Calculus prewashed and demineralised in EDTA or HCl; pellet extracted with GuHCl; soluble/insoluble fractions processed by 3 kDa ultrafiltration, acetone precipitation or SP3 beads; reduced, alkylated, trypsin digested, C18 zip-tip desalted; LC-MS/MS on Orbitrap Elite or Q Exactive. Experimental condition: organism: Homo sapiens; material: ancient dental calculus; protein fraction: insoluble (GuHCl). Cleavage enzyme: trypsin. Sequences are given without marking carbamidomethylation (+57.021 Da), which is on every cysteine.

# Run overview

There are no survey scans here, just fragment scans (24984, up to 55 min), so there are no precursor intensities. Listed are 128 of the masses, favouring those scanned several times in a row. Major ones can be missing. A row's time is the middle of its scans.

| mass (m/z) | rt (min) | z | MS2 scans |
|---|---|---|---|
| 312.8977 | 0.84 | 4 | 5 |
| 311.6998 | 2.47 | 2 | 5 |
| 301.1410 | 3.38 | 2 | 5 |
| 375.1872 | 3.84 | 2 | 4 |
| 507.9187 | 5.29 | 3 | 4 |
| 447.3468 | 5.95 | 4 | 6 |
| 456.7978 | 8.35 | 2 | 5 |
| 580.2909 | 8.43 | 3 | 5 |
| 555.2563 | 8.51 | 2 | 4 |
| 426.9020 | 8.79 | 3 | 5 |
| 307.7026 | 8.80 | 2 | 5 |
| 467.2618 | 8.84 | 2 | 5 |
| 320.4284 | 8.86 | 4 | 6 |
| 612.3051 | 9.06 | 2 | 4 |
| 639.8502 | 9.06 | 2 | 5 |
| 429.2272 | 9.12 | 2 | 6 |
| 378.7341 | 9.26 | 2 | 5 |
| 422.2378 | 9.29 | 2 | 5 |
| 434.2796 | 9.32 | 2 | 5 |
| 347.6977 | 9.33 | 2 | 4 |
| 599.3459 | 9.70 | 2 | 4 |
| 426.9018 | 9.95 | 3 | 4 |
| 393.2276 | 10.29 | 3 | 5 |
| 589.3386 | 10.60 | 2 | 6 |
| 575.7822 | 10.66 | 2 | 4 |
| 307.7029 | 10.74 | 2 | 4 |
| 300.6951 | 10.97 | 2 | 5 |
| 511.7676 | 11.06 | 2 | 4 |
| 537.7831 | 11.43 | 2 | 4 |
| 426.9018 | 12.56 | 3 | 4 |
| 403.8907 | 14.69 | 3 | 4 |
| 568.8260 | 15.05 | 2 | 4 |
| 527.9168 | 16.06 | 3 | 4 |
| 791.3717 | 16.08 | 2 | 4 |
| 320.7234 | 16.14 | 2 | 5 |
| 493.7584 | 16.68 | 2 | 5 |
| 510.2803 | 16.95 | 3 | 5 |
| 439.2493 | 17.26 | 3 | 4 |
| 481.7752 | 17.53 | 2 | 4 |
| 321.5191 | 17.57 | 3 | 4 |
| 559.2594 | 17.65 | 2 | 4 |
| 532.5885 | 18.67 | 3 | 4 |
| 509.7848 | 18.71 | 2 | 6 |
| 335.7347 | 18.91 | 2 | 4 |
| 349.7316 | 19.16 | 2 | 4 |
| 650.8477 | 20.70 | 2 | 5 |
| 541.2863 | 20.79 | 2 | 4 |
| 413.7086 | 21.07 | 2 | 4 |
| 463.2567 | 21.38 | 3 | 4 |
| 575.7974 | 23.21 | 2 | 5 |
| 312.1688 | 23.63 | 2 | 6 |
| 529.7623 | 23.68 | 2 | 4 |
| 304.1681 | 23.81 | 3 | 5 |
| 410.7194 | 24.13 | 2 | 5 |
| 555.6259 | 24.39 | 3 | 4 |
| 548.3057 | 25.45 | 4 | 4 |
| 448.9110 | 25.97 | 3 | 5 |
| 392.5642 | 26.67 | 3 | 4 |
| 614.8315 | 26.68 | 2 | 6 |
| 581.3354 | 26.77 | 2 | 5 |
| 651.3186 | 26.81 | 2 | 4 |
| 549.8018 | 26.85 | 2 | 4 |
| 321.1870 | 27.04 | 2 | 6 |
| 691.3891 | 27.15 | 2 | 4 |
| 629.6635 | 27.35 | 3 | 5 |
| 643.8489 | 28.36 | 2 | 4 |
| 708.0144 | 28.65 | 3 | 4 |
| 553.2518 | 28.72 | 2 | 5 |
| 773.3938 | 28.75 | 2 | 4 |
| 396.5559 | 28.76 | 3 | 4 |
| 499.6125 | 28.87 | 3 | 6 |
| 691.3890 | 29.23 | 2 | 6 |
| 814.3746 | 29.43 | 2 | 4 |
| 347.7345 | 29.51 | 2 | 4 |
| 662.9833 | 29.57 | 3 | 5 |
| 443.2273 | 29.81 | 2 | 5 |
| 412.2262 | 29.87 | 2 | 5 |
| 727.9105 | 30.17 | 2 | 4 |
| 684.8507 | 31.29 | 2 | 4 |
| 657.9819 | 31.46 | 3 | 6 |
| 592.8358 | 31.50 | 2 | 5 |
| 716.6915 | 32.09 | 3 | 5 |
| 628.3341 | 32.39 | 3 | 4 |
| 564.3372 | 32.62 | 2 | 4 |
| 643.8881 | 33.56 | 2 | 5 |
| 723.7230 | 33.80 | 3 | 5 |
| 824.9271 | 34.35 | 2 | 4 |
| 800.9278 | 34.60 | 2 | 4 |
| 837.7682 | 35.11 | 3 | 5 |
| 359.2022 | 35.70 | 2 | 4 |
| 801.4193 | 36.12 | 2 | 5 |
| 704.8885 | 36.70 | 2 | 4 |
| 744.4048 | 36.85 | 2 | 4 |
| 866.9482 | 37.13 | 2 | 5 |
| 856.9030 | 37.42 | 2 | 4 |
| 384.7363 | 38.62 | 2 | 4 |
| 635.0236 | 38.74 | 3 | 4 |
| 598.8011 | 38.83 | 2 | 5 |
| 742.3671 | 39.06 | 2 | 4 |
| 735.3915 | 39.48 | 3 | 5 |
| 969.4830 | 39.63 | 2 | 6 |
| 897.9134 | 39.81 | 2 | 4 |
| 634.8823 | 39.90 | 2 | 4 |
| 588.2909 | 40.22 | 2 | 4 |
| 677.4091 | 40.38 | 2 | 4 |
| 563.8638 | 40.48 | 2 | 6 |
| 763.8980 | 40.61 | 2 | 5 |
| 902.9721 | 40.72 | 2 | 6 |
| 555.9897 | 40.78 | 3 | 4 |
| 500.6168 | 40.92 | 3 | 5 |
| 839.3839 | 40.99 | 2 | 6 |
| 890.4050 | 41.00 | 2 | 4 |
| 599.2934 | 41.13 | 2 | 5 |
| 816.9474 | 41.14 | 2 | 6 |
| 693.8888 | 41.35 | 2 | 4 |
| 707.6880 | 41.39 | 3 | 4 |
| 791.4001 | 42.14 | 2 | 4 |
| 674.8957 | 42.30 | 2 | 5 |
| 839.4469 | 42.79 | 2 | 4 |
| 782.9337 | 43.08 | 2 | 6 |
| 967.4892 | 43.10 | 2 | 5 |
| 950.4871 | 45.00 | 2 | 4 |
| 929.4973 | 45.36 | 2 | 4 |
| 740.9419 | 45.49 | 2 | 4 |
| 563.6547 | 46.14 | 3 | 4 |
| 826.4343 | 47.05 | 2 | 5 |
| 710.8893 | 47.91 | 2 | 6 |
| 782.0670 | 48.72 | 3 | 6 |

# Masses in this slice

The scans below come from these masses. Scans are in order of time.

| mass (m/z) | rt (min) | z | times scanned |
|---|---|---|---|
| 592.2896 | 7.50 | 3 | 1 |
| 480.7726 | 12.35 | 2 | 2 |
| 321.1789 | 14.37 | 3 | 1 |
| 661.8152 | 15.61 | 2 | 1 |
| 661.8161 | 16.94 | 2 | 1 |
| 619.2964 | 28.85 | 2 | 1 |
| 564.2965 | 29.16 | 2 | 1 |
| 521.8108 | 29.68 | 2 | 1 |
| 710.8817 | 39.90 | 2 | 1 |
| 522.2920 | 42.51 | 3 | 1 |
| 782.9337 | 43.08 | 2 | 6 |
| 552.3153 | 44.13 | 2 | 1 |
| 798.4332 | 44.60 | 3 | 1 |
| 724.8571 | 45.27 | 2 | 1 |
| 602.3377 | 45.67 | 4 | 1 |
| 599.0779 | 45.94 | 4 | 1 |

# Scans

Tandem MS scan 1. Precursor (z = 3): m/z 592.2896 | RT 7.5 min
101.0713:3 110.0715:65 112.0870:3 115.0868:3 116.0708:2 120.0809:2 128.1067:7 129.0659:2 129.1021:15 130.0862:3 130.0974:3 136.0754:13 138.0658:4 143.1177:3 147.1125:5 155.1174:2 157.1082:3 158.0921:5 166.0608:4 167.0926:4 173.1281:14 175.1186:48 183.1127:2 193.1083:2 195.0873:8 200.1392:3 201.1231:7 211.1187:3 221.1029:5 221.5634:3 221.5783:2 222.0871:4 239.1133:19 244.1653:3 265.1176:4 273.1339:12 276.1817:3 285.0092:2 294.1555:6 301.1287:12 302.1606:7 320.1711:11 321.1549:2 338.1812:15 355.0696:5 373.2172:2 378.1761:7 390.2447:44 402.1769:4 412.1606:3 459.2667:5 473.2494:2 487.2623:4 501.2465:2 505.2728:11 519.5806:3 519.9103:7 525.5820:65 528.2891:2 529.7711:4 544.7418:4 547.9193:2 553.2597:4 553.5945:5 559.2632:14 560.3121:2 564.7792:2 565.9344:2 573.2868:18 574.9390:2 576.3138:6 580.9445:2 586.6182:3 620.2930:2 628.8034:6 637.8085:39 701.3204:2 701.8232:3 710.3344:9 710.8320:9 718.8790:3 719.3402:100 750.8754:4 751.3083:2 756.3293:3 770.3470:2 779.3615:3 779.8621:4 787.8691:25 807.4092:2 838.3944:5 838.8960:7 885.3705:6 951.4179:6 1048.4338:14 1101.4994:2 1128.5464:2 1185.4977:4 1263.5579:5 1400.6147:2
Explained peaks: 110.0715 -> Imm-H | 112.0870 -> Imm-R-NH3 | 136.0754 -> Imm-Y | 157.1082 -> y1-H2O | 158.0921 -> y1-NH3 | 173.1281 -> a2 | 175.1186 -> y1 | 183.1127 -> b2-H2O | 201.1231 -> b2 | 211.1187 -> int TH-CO | 221.1029 -> int TH-H2O | 239.1133 -> int TH | 273.1339 -> int HY-CO | 301.1287 -> int HY | 320.1711 -> b3-H2O | 338.1812 -> b3 | 373.2172 -> y3-NH3 | 390.2447 -> y3 | 402.1769 -> int THY | 473.2494 -> a4 | 487.2623 -> y4-H2O | 501.2465 -> b4 | 505.2728 -> y4 | 525.5820 -> y12+++ | 529.7711 -> y8++ | 559.2632 -> y13+++ | 564.7792 -> y9-NH3++ | 573.2868 -> y9++ | 628.8034 -> y10-H2O++ | 637.8085 -> y10++ | 710.3344 -> y11-H2O++ | 710.8320 -> y11-NH3++ | 719.3402 -> y11++ | 770.3470 -> b7-H2O | 779.3615 -> y12-NH3++ | 779.8621 -> y12-NH3++ isotope | 787.8691 -> y12++ | 807.4092 -> y6-NH3 | 838.3944 -> y13++ | 838.8960 -> y13++ isotope | 951.4179 -> b8 | 1128.5464 -> y9-NH3
Best candidate: VTHYESAYYRDSKR
Chance of being right: 99%
Could also be: none close

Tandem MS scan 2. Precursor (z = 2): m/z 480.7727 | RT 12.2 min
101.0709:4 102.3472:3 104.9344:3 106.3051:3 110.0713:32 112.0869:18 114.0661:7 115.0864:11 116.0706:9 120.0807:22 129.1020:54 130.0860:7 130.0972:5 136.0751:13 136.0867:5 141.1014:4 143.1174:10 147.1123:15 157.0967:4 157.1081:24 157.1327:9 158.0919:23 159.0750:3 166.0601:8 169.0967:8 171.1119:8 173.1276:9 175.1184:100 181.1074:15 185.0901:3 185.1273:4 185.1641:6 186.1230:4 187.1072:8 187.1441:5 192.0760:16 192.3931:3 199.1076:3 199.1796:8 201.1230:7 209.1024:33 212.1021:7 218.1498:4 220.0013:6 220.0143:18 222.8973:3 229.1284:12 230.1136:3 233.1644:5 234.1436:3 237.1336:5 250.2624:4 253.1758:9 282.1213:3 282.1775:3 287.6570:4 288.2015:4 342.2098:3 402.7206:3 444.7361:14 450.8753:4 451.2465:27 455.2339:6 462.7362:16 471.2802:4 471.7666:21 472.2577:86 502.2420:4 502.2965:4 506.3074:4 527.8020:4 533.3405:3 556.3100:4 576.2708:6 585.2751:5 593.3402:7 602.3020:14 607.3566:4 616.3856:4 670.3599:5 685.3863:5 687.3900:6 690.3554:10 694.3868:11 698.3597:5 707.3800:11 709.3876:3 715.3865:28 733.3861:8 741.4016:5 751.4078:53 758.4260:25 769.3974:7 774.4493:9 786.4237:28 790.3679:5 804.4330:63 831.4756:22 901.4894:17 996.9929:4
Explained peaks: 112.0869 -> Imm-R-NH3 | 120.0807 -> Imm-F | 157.1081 -> y1-H2O | 158.0919 -> y1-NH3 | 175.1184 -> y1 | 229.1284 -> y2-NH3 | 237.1336 -> b2-NH3 | 342.2098 -> y3-NH3 | 402.7206 -> y7++ | 455.2339 -> b4 | 471.7666 -> prec-H2O++ | 472.2577 -> prec-NH3++ | 506.3074 -> y4 | 585.2751 -> b5-NH3 | 593.3402 -> y5 | 602.3020 -> b5 | 687.3900 -> a6 | 690.3554 -> y6-NH3 | 698.3597 -> b6-NH3 | 707.3800 -> y6 | 715.3865 -> b6 | 758.4260 -> a7 | 769.3974 -> b7-NH3 | 786.4237 -> b7 | 804.4330 -> y7
Best candidate: RPNSFLAR
Chance of being right: 99%
Could also be: none close

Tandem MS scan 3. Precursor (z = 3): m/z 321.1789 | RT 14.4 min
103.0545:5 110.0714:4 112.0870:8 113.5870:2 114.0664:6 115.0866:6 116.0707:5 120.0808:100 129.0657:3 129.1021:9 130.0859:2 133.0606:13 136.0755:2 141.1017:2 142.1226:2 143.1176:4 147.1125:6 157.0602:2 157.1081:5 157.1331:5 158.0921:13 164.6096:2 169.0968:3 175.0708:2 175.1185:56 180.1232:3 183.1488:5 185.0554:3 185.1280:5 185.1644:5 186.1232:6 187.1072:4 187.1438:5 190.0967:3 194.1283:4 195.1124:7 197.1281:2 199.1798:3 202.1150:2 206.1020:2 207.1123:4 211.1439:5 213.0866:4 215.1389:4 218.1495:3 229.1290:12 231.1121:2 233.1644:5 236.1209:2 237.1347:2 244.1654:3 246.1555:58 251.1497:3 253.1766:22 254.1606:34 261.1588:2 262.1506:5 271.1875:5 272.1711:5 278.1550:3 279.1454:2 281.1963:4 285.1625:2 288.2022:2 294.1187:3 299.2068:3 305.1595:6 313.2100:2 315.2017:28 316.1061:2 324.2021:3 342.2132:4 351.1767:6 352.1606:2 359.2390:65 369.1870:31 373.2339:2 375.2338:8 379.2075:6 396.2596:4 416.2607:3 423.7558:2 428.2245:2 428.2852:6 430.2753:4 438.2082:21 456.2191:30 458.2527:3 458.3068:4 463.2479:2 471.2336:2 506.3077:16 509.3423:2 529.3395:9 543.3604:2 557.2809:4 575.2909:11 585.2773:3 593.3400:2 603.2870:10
Relative to scan 2, this peptide measures about 0.98 Da heavier. The peaks in common include scan 2's y1, y4 and y5. Moved by the same mass: that scan's b4 to 456.2191, b5 to 603.2870.
Explained peaks: 112.0870 -> Imm-R-NH3 | 120.0808 -> Imm-F | 157.1081 -> y1-H2O | 157.1331 -> int LA-CO | 158.0921 -> y1-NH3 | 175.1185 -> y1 | 180.1232 -> y3++ | 185.1280 -> int LA | 213.0866 -> int PN(+0.98) | 229.1290 -> y2-NH3 | 233.1644 -> int FL-CO | 237.1347 -> b2-NH3 | 246.1555 -> y2 | 254.1606 -> b2 | 261.1588 -> int FL | 342.2132 -> y3-NH3 | 351.1767 -> b3-H2O | 352.1606 -> b3-NH3 | 359.2390 -> y3 | 369.1870 -> b3 | 428.2245 -> a4 | 438.2082 -> b4-H2O | 456.2191 -> b4 | 506.3077 -> y4 | 575.2909 -> a5 | 585.2773 -> b5-H2O | 593.3400 -> y5 | 603.2870 -> b5
Best candidate: RPN(+0.98)SFLAR
Chance of being right: 99%
Could also be: none close

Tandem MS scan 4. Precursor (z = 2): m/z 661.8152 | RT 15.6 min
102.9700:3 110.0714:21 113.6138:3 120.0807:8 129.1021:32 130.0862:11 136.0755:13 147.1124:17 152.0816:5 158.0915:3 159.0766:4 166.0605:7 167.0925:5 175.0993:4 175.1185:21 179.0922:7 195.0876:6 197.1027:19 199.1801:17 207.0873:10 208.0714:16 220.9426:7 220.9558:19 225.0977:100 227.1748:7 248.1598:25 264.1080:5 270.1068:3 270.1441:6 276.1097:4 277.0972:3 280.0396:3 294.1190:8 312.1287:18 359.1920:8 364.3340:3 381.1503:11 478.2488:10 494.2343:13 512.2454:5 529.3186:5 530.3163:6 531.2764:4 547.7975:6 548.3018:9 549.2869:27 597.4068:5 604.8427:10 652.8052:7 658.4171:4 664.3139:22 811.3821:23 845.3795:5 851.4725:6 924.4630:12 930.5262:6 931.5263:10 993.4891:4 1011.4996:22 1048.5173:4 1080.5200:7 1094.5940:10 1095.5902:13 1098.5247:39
Explained peaks: 110.0714 -> Imm-H | 120.0807 -> Imm-F | 129.1021 -> y1-H2O | 130.0862 -> y1-NH3 | 147.1124 -> y1 | 197.1027 -> a2 | 207.0873 -> b2-H2O | 225.0977 -> b2 | 248.1598 -> y2 | 294.1190 -> b3-H2O | 312.1287 -> b3 | 359.1920 -> y3-H2O | 381.1503 -> b4-H2O | 478.2488 -> y4 | 494.2343 -> b5-H2O | 512.2454 -> b5 | 531.2764 -> y5-H2O | 549.2869 -> y5 | 652.8052 -> prec-H2O++ | 664.3139 -> y6 | 811.3821 -> y7 | 845.3795 -> b8 | 924.4630 -> y8 | 993.4891 -> y9-H2O | 1011.4996 -> y9 | 1080.5200 -> y10-H2O | 1098.5247 -> y10
Best candidate: SHSSIFDATETK
Chance of being right: 99%
Could also be: none close

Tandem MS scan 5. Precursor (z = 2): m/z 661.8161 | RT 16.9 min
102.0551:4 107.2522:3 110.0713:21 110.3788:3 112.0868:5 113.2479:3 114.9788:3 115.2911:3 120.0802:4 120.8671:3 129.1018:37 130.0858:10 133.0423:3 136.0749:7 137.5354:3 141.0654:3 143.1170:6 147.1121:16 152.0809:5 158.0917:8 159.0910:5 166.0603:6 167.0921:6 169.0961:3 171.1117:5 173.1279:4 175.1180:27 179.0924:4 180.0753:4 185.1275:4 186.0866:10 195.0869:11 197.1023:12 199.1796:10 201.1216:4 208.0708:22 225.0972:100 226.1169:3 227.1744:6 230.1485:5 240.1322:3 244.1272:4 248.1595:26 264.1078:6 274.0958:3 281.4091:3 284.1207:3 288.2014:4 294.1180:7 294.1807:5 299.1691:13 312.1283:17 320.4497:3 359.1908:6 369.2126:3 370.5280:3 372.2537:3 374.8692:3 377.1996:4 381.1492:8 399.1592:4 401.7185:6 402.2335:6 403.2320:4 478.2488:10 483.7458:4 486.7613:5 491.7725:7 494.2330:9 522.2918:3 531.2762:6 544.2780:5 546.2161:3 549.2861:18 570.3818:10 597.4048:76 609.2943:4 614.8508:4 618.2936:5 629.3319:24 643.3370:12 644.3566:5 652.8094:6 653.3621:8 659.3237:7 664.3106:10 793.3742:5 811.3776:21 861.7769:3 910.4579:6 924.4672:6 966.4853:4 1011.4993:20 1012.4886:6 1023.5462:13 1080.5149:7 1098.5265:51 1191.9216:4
The same precursor as scan 4. The peaks in common include scan 4's y2, y4, y5, y6, y7, y8, y9 and y10.
Explained peaks: 102.0551 -> Imm-E | 110.0713 -> Imm-H | 120.0802 -> Imm-F | 129.1018 -> y1-H2O | 130.0858 -> y1-NH3 | 147.1121 -> y1 | 173.1279 -> int SI-CO | 197.1023 -> a2 | 201.1216 -> int SI | 225.0972 -> b2 | 230.1485 -> y2-H2O | 248.1595 -> y2 | 294.1180 -> b3-H2O | 312.1283 -> b3 | 359.1908 -> y3-H2O | 377.1996 -> y3 | 381.1492 -> b4-H2O | 399.1592 -> b4 | 478.2488 -> y4 | 494.2330 -> b5-H2O | 531.2762 -> y5-H2O | 549.2861 -> y5 | 609.2943 -> y11-H2O++ | 618.2936 -> y11++ | 652.8094 -> prec-H2O++ | 664.3106 -> y6 | 793.3742 -> y7-H2O | 811.3776 -> y7 | 924.4672 -> y8 | 1011.4993 -> y9 | 1080.5149 -> y10-H2O | 1098.5265 -> y10
Best candidate: SHSSIFDATETK
Chance of being right: 99%
Could also be: none close

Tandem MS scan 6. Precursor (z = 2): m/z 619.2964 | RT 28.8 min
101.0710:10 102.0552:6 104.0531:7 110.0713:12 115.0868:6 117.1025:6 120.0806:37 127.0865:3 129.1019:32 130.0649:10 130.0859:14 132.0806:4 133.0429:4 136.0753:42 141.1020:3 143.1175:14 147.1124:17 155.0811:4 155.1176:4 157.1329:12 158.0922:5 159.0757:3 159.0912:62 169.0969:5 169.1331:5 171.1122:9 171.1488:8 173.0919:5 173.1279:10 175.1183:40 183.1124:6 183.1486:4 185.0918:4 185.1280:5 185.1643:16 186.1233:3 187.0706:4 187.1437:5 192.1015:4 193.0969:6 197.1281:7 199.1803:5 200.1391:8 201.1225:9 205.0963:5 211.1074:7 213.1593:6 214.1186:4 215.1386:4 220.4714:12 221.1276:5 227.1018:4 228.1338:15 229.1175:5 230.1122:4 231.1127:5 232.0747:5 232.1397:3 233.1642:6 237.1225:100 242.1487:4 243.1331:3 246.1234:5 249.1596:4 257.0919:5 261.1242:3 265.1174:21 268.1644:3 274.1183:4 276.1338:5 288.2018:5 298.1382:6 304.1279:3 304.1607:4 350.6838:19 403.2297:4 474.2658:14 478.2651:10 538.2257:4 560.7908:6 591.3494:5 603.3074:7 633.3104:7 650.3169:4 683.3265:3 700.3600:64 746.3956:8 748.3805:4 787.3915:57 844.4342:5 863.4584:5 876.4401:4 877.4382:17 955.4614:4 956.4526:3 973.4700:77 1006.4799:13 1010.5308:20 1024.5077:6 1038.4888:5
Explained peaks: 102.0552 -> Imm-E | 136.0753 -> Imm-Y | 143.1175 -> int AV-CO | 158.0922 -> y1-NH3 | 159.0912 -> Imm-W | 171.1122 -> int AV | 175.1183 -> y1 | 185.0918 -> int SP | 201.1225 -> int VE-CO | 211.1074 -> int VE-H2O | 227.1018 -> int PE | 229.1175 -> int VE | 237.1225 -> a2 | 246.1234 -> int WS-CO | 265.1174 -> b2 | 274.1183 -> int WS | 298.1382 -> int PEA | 304.1607 -> y2 | 350.6838 -> y6++ | 403.2297 -> y3 | 474.2658 -> y4 | 538.2257 -> b4 | 603.3074 -> y5 | 700.3600 -> y6 | 787.3915 -> y7 | 955.4614 -> y8-H2O | 956.4526 -> y8-NH3 | 973.4700 -> y8
Best candidate: TYWSPEAVER
Chance of being right: 99%
Could also be: none close

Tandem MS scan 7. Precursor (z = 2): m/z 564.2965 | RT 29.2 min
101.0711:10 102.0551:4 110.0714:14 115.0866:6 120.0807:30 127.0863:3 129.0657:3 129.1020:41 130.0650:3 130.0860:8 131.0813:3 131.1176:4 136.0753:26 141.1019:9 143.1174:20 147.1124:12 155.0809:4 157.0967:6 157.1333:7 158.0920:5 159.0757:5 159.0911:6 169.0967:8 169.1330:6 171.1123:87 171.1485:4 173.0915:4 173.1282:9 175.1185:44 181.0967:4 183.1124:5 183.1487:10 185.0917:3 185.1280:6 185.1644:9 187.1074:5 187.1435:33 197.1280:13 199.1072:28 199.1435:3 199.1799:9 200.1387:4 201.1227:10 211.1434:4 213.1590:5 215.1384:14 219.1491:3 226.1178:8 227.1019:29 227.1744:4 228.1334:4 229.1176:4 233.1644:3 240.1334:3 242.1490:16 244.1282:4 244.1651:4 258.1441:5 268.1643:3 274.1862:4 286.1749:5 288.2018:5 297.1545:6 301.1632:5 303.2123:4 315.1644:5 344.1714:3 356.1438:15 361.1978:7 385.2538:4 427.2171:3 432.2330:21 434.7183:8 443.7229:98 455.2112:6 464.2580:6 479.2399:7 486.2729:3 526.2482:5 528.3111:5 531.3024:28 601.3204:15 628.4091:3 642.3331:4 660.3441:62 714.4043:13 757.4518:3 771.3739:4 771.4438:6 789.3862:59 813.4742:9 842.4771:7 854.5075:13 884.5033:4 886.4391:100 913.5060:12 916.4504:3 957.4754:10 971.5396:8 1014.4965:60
Explained peaks: 101.0711 -> int GA-CO | 102.0551 -> Imm-E | 129.0657 -> int GA | 141.1019 -> int AP-CO | 143.1174 -> a2 | 158.0920 -> y1-NH3 | 159.0911 -> Imm-W | 169.0967 -> int AP | 171.1123 -> b2 | 175.1185 -> y1 | 199.1072 -> int PE-CO | 201.1227 -> int EV-CO | 226.1178 -> int GAP | 227.1019 -> int PE | 229.1176 -> int EV | 242.1490 -> b3 | 344.1714 -> y2-NH3 | 356.1438 -> int PEE | 361.1978 -> y2 | 432.2330 -> y3 | 434.7183 -> y7-H2O++ | 443.7229 -> y7++ | 455.2112 -> int PEEV | 479.2399 -> y8++ | 526.2482 -> int PEEVA | 531.3024 -> y4 | 642.3331 -> y5-H2O | 660.3441 -> y5 | 771.3739 -> y6-H2O | 789.3862 -> y6 | 886.4391 -> y7 | 957.4754 -> y8 | 1014.4965 -> y9
Best candidate: IGAPEEVAWR
Chance of being right: 99%
Could also be: none close

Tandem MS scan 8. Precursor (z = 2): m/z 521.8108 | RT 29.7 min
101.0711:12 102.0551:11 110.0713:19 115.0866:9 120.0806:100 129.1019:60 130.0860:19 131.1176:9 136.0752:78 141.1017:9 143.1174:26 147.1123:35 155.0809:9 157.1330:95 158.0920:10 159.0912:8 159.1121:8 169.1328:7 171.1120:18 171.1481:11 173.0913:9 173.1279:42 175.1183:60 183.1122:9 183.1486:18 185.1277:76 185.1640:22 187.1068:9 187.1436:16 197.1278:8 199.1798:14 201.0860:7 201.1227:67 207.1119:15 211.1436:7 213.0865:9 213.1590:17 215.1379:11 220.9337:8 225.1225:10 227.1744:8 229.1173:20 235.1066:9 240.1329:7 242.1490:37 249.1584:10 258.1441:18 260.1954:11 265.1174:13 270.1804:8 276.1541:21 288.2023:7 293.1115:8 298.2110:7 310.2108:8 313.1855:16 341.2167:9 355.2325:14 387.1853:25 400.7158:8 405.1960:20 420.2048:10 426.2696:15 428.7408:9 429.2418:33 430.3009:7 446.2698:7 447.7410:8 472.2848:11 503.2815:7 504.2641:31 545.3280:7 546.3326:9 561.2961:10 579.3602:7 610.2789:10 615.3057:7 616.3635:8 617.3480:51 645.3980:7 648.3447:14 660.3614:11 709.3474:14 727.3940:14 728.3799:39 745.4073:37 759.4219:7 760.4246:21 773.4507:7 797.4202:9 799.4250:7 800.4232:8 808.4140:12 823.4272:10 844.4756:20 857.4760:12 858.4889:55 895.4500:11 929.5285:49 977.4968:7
Explained peaks: 101.0711 -> Imm-Q | 102.0551 -> Imm-E | 129.1019 -> y1-H2O | 130.0860 -> y1-NH3 | 147.1123 -> y1 | 157.1330 -> a2 | 185.1277 -> b2 | 258.1441 -> y2-H2O | 276.1541 -> y2 | 298.2110 -> b3 | 313.1855 -> int AIQ | 341.2167 -> int QLV | 355.2325 -> int IQL | 387.1853 -> y3-H2O | 405.1960 -> y3 | 426.2696 -> b4 | 504.2641 -> y4 | 617.3480 -> y5 | 727.3940 -> y6-H2O | 728.3799 -> y6-NH3 | 745.4073 -> y6 | 858.4889 -> y7 | 929.5285 -> y8
Best candidate: IAIQLVEEK
Chance of being right: 99%
Could also be: none close

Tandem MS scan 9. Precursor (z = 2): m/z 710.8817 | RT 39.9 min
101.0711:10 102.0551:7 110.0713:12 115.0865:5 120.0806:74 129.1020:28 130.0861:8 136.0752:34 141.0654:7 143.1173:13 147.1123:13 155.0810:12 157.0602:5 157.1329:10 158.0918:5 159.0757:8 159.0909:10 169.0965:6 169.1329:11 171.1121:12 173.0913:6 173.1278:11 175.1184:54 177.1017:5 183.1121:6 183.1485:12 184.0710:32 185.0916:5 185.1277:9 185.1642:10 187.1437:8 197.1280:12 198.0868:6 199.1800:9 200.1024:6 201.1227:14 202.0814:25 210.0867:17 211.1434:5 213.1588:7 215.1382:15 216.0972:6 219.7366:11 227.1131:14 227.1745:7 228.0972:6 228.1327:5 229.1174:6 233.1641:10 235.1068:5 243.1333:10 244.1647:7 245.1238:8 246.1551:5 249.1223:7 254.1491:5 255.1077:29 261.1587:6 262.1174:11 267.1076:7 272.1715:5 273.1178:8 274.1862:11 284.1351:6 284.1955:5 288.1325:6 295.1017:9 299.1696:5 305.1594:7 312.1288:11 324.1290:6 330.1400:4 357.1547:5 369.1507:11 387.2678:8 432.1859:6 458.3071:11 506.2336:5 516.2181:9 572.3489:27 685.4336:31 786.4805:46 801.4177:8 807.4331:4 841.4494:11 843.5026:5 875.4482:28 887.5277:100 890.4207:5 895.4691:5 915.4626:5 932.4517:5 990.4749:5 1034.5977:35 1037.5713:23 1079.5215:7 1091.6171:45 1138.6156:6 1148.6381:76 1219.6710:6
Explained peaks: 120.0806 -> Imm-F | 141.0654 -> int SA-H2O | 157.1329 -> int AL-CO | 158.0918 -> y1-NH3 | 159.0757 -> int SA | 175.1184 -> y1 | 184.0710 -> b3-H2O | 185.1277 -> int AL | 185.1642 -> int LV-CO | 187.1437 -> int TL-CO | 197.1280 -> int TL-H2O | 198.0868 -> int GSA-H2O | 202.0814 -> b3 | 213.1588 -> int LV | 215.1382 -> int TL | 216.0972 -> int GSA | 228.1327 -> int LN | 245.1238 -> a4 | 249.1223 -> int FT | 255.1077 -> b4-H2O | 262.1174 -> int GGF | 273.1178 -> b4 | 274.1862 -> y2 | 284.1955 -> int ALV | 299.1696 -> int LNA | 312.1288 -> b5-H2O | 330.1400 -> b5 | 369.1507 -> b6-H2O | 387.2678 -> y3 | 458.3071 -> y4 | 516.2181 -> b7-H2O | 572.3489 -> y5 | 685.4336 -> y6 | 786.4805 -> y7 | 887.5277 -> y8 | 1034.5977 -> y9 | 1091.6171 -> y10 | 1148.6381 -> y11 | 1219.6710 -> y12
Best candidate: GGSAGGFTTLNALVR
Chance of being right: 99%
Could also be: none close

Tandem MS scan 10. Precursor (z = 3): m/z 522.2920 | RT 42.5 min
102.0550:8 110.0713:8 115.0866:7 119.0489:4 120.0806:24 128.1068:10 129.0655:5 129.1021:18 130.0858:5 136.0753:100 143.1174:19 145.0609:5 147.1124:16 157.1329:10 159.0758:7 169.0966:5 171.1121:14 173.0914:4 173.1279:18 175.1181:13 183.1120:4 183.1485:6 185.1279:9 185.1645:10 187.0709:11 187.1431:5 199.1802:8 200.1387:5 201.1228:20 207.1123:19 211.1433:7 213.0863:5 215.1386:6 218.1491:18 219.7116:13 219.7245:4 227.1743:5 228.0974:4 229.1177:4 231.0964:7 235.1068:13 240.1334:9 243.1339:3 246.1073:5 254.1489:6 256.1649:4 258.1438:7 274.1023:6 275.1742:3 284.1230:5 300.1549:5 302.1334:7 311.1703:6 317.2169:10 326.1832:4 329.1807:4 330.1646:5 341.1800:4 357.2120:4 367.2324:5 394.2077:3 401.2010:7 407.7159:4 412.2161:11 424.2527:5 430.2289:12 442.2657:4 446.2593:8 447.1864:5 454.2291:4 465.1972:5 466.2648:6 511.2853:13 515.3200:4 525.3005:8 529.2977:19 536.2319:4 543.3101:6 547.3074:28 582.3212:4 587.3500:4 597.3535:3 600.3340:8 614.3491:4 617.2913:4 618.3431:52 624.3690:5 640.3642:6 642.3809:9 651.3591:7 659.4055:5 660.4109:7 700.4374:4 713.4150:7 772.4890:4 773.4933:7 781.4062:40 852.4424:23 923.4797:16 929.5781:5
Explained peaks: 102.0550 -> Imm-E | 129.1021 -> y1-H2O | 130.0858 -> y1-NH3 | 136.0753 -> Imm-Y | 143.1174 -> int VA-CO | 145.0609 -> int GS | 147.1124 -> y1 | 157.1329 -> int LA-CO | 159.0758 -> int TG | 171.1121 -> int VA | 173.0914 -> int AT | 173.1279 -> a2 | 183.1120 -> b2-H2O | 185.1279 -> int LA | 200.1387 -> y2-H2O | 201.1228 -> b2 | 207.1123 -> int AY-CO | 213.0863 -> int TE-H2O | 218.1491 -> y2 | 228.0974 -> int TGS-H2O | 229.1177 -> int EV | 231.0964 -> int TE | 235.1068 -> int AY | 240.1334 -> b3-H2O | 246.1073 -> int TGS | 256.1649 -> int ALA | 258.1438 -> b3 | 284.1230 -> int ATE-H2O | 300.1549 -> int EVA | 302.1334 -> int ATE | 317.2169 -> y3 | 329.1807 -> int GSLA | 330.1646 -> int TEV | 401.2010 -> int ATEV | 446.2593 -> y4 | 465.1972 -> int YATE | 511.2853 -> b6-H2O | 529.2977 -> b6 | 547.3074 -> y5 | 600.3340 -> y6-H2O | 618.3431 -> y6 | 624.3690 -> b7-H2O | 642.3809 -> b7 | 713.4150 -> b8 | 781.4062 -> y7 | 852.4424 -> y8 | 923.4797 -> y9
Best candidate: VTGSLALAAYATEVAK
Chance of being right: 99%
Could also be: none close

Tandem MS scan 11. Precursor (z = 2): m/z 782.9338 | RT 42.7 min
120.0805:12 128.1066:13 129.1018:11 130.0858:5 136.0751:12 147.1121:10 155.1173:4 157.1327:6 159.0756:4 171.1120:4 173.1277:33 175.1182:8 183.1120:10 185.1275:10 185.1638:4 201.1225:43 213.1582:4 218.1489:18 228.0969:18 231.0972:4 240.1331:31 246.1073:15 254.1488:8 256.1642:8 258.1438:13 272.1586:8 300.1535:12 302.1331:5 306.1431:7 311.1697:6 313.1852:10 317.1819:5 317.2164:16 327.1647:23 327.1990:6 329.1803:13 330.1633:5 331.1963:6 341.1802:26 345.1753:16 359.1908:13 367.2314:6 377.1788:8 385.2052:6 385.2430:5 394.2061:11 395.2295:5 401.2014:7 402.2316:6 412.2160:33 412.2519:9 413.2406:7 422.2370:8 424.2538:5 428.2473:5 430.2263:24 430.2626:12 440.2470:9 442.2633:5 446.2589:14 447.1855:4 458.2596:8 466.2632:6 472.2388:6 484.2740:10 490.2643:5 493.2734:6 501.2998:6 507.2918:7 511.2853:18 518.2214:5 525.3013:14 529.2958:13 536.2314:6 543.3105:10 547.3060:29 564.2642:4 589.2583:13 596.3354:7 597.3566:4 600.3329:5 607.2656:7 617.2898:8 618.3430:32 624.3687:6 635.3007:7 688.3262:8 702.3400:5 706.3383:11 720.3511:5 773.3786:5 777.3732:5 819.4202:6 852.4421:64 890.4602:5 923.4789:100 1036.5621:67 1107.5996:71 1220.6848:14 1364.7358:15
Same neutral mass as scan 10, in a different charge state and at about the same time. Recurring here: scan 10's y1, y2, y3, y4, y5, y6, y8 and y9.
Explained peaks: 129.1018 -> y1-H2O | 130.0858 -> y1-NH3 | 136.0751 -> Imm-Y | 147.1121 -> y1 | 157.1327 -> int LA-CO | 159.0756 -> int TG | 171.1120 -> int VA | 173.1277 -> a2 | 183.1120 -> b2-H2O | 185.1275 -> int LA | 201.1225 -> b2 | 218.1489 -> y2 | 228.0969 -> int TGS-H2O | 231.0972 -> int TE | 240.1331 -> b3-H2O | 246.1073 -> int TGS | 254.1488 -> int SLA-H2O | 256.1642 -> int ALA | 258.1438 -> b3 | 272.1586 -> int SLA | 300.1535 -> int EVA | 302.1331 -> int ATE | 306.1431 -> int AAY | 317.1819 -> a4 | 317.2164 -> y3 | 327.1647 -> b4-H2O | 327.1990 -> int ALAA | 329.1803 -> int GSLA | 330.1633 -> int TEV | 345.1753 -> b4 | 359.1908 -> int TGSL | 377.1788 -> int AAYA | 385.2430 -> int SLAL | 401.2014 -> int ATEV | 428.2473 -> y4-H2O | 430.2626 -> a5 | 440.2470 -> b5-H2O | 446.2589 -> y4 | 458.2596 -> b5 | 501.2998 -> a6 | 511.2853 -> b6-H2O | 529.2958 -> b6 | 547.3060 -> y5 | 600.3329 -> y6-H2O | 618.3430 -> y6 | 624.3687 -> b7-H2O | 852.4421 -> y8 | 923.4789 -> y9 | 1036.5621 -> y10 | 1107.5996 -> y11 | 1220.6848 -> y12 | 1364.7358 -> y14
Best candidate: VTGSLALAAYATEVAK
Chance of being right: 99%
Could also be: none close

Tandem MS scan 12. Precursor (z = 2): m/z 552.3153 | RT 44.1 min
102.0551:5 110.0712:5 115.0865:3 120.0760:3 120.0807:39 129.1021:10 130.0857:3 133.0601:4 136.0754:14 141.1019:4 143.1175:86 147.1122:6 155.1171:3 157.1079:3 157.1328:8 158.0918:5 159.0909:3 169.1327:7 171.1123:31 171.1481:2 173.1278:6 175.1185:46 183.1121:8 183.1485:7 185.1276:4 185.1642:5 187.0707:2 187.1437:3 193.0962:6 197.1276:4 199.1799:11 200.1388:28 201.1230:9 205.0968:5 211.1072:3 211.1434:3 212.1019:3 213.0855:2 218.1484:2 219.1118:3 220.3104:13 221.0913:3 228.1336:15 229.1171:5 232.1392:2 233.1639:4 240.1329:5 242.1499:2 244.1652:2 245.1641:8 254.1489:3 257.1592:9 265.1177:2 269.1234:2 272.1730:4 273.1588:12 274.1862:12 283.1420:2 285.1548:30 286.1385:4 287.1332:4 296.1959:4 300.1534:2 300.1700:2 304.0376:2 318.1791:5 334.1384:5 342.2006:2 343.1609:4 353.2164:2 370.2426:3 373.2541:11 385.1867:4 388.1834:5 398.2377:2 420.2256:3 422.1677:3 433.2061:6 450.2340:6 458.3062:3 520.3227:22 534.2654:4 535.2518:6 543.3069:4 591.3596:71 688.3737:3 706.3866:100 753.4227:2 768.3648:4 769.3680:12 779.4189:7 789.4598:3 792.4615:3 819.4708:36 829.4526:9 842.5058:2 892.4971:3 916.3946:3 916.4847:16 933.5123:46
Explained peaks: 120.0807 -> Imm-F | 143.1175 -> a2 | 157.1079 -> y1-H2O | 158.0918 -> y1-NH3 | 171.1123 -> b2 | 175.1185 -> y1 | 187.0707 -> int DA | 200.1388 -> int LN-CO | 201.1230 -> int LD-CO | 219.1118 -> int AF | 228.1336 -> int LN | 229.1171 -> int LD | 257.1592 -> a3 | 274.1862 -> y2 | 285.1548 -> b3 | 300.1534 -> int LDA | 318.1791 -> int AFV | 334.1384 -> int DAF | 343.1609 -> int NLD | 370.2426 -> a4 | 373.2541 -> y3 | 398.2377 -> b4 | 433.2061 -> int DAFV | 520.3227 -> y4 | 543.3069 -> prec-H2O++ | 591.3596 -> y5 | 688.3737 -> y6-H2O | 706.3866 -> y6 | 819.4708 -> y7 | 916.4847 -> y8-NH3 | 933.5123 -> y8
Best candidate: GLNLDAFVVR
Chance of being right: 99%
Could also be: none close

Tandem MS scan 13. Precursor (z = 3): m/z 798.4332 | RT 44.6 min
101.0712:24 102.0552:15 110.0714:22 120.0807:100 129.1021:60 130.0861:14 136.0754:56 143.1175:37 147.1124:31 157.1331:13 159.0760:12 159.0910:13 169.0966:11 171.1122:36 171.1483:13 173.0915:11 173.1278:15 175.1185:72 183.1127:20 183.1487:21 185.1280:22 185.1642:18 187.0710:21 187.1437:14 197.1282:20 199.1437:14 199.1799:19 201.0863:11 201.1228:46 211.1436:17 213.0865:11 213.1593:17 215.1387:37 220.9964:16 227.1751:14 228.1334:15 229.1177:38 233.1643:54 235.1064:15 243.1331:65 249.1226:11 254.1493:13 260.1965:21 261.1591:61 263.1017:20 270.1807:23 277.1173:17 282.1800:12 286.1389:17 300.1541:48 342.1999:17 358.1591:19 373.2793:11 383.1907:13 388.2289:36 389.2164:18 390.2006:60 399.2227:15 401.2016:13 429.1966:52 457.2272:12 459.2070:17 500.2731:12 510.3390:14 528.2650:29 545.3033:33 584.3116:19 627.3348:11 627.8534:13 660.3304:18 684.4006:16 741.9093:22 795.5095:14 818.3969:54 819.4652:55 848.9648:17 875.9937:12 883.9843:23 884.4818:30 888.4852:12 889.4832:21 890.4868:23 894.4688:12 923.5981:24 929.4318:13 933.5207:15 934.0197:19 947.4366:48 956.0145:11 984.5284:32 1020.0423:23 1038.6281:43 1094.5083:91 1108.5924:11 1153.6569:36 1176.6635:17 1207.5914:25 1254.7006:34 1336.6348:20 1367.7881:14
Explained peaks: 102.0552 -> Imm-E | 110.0714 -> Imm-H | 129.1021 -> y1-H2O | 130.0861 -> y1-NH3 | 147.1124 -> y1 | 159.0760 -> a2 | 187.0710 -> b2 | 187.1437 -> y3++ | 260.1965 -> y2 | 270.1807 -> int VVA | 300.1541 -> b3 | 342.1999 -> int LEV | 358.1591 -> int DLE | 373.2793 -> y3 | 399.2227 -> int EVVA | 401.2016 -> a4 | 429.1966 -> b4 | 457.2272 -> int DLEV | 500.2731 -> a5 | 510.3390 -> y4 | 528.2650 -> b5 | 627.3348 -> b6 | 627.8534 -> y11++ | 684.4006 -> y12++ | 741.9093 -> y13++ | 795.5095 -> y7 | 883.9843 -> y16++ | 884.4818 -> y16++ isotope | 923.5981 -> y8 | 933.5207 -> y17++ | 934.0197 -> y17++ isotope | 1038.6281 -> y9 | 1153.6569 -> y10 | 1254.7006 -> y11 | 1367.7881 -> y12
Best candidate: ADLEVVAVNDLTDN(+0.98)KTLAHLLK
Chance of being right: 50%
Could also be: ADIEVVAVNDLTDN(+0.98)KTLAHLLK - 50%
I/L variants: identical fragment masses.

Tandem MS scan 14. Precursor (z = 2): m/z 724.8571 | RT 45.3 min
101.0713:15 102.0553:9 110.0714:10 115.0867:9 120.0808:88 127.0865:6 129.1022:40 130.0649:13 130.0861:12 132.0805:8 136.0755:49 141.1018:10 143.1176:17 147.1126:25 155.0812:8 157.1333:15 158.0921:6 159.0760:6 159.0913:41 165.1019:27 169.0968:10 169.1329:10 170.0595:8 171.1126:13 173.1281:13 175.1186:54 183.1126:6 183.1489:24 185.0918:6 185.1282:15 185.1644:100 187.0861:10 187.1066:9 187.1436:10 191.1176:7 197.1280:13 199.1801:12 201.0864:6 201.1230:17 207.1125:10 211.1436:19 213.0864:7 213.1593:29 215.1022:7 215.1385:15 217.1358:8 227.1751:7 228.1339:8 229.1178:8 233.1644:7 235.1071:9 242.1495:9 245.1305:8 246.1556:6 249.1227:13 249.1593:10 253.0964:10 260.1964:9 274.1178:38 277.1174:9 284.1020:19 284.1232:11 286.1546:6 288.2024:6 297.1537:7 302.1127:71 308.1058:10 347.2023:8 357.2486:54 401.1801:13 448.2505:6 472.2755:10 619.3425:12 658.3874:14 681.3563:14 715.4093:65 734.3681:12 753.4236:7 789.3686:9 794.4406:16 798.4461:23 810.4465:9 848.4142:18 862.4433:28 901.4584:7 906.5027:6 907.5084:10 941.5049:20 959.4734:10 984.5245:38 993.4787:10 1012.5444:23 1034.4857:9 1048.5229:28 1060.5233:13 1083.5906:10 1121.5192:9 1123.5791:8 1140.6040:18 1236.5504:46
Explained peaks: 158.0921 -> y1-NH3 | 159.0913 -> Imm-W | 175.1186 -> y1 | 274.1178 -> a2 | 284.1020 -> b2-H2O | 302.1127 -> b2 | 347.2023 -> y3 | 401.1801 -> b3 | 448.2505 -> y4 | 658.3874 -> y6 | 715.4093 -> y7 | 798.4461 -> y8-CH4SO | 862.4433 -> y8 | 984.5245 -> y9-CH4SO | 1048.5229 -> y9 | 1083.5906 -> y10-CH4SO
Best candidate: DWVWM(+15.99)GPLTATR
Chance of being right: 99%
Could also be: none close

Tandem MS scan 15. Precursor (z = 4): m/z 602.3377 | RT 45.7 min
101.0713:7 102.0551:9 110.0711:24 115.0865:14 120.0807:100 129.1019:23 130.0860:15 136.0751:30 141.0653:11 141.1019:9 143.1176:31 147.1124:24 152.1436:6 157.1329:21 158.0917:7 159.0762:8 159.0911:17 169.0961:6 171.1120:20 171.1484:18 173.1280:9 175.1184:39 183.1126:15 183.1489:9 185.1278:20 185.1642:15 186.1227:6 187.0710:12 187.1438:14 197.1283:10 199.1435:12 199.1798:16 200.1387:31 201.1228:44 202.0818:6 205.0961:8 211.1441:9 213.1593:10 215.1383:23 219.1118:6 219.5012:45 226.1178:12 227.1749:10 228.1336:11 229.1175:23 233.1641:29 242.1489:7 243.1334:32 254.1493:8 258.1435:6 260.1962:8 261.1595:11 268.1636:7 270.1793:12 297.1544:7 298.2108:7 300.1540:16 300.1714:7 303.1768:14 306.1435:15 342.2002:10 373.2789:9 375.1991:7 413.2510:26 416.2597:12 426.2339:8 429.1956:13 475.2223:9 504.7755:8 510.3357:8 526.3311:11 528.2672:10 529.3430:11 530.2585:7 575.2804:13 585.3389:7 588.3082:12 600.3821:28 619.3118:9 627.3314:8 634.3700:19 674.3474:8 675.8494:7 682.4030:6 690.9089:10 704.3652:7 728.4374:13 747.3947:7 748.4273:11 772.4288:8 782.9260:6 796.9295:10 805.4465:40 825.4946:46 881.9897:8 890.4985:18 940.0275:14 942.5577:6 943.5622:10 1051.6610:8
Explained peaks: 102.0551 -> Imm-E | 110.0711 -> Imm-H | 129.1019 -> y1-H2O | 130.0860 -> y1-NH3 | 147.1124 -> y1 | 159.0762 -> a2 | 187.0710 -> b2 | 187.1438 -> y3++ | 260.1962 -> y2 | 270.1793 -> int VVA | 300.1540 -> b3 | 342.2002 -> int LEV | 373.2789 -> y3 | 429.1956 -> b4 | 510.3357 -> y4 | 526.3311 -> y9++ | 528.2672 -> b5 | 627.3314 -> b6 | 634.3700 -> y11++ | 682.4030 -> y12-NH3++ | 690.9089 -> y12++ | 748.4273 -> y13++ | 796.9295 -> y14-NH3++ | 805.4465 -> y14++ | 881.9897 -> y16-NH3++ | 890.4985 -> y16++ | 940.0275 -> y17++ | 1051.6610 -> y9
Best candidate: ADLEVVAVNDLTDNK(+14.02)TLAHLLK
Chance of being right: 40%
Could also be: ADIEVVAVNDLTDNK(+14.02)TLAHLLK - 40%; something unlisted - 20%
I/L variants: identical fragment masses.

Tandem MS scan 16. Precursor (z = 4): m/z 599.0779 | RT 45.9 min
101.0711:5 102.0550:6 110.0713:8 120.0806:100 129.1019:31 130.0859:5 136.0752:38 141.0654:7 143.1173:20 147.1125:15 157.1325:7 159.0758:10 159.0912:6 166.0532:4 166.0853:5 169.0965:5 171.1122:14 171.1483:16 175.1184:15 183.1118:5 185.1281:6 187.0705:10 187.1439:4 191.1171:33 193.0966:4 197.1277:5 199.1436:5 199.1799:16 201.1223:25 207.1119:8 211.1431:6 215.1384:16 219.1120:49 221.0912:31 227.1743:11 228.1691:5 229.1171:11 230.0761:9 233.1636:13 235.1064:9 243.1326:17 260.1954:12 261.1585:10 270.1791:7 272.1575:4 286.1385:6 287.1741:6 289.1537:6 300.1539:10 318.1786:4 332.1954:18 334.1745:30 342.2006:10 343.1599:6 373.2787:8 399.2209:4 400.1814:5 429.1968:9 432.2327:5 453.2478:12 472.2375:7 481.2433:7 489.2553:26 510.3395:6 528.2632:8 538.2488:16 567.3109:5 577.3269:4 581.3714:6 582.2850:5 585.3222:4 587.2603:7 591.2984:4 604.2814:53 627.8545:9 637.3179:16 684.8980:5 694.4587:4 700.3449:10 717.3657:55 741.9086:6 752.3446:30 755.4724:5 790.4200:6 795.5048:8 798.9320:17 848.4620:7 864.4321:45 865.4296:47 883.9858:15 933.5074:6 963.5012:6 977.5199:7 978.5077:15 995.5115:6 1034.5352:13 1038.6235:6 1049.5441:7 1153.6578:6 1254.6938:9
Explained peaks: 102.0550 -> Imm-E | 110.0713 -> Imm-H | 129.1019 -> y1-H2O | 130.0859 -> y1-NH3 | 147.1125 -> y1 | 159.0758 -> a2 | 187.0705 -> b2 | 187.1439 -> y3++ | 260.1954 -> y2 | 272.1575 -> a3 | 300.1539 -> b3 | 373.2787 -> y3 | 429.1968 -> b4 | 510.3395 -> y4 | 528.2632 -> b5 | 577.3269 -> y10++ | 581.3714 -> y5 | 627.8545 -> y11++ | 694.4587 -> y6 | 741.9086 -> y13++ | 790.4200 -> y14-NH3++ | 795.5048 -> y7 | 798.9320 -> y14++ | 848.4620 -> y15++ | 883.9858 -> y16++ | 933.5074 -> y17++ | 1038.6235 -> y9 | 1153.6578 -> y10 | 1254.6938 -> y11
Best candidate: ADLEVVAVNDLTDN(+0.98)KTLAHLLK
Chance of being right: 50%
Could also be: ADIEVVAVNDLTDN(+0.98)KTLAHLLK - 50%
I/L variants: identical fragment masses.

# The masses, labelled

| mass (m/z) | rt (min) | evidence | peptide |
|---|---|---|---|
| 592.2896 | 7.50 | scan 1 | VTHYESAYYRDSKR |
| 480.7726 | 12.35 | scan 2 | RPNSFLAR |
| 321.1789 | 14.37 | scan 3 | RPN(+0.98)SFLAR |
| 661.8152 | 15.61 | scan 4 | SHSSIFDATETK |
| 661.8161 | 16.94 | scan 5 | SHSSIFDATETK |
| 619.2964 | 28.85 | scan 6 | TYWSPEAVER |
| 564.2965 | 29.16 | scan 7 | IGAPEEVAWR |
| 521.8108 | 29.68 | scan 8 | IAIQLVEEK |
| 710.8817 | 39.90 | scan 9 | GGSAGGFTTLNALVR |
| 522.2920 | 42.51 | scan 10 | VTGSLALAAYATEVAK |
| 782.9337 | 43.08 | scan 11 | VTGSLALAAYATEVAK |
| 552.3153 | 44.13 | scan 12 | GLNLDAFVVR |
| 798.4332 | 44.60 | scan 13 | ADLEVVAVNDLTDN(+0.98)KTLAHLLK (I or L uncertain) |
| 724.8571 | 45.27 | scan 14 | DWVWM(+15.99)GPLTATR |
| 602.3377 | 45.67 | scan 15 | ADLEVVAVNDLTDNK(+14.02)TLAHLLK (I or L uncertain) |
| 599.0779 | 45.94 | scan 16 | ADLEVVAVNDLTDN(+0.98)KTLAHLLK (I or L uncertain) |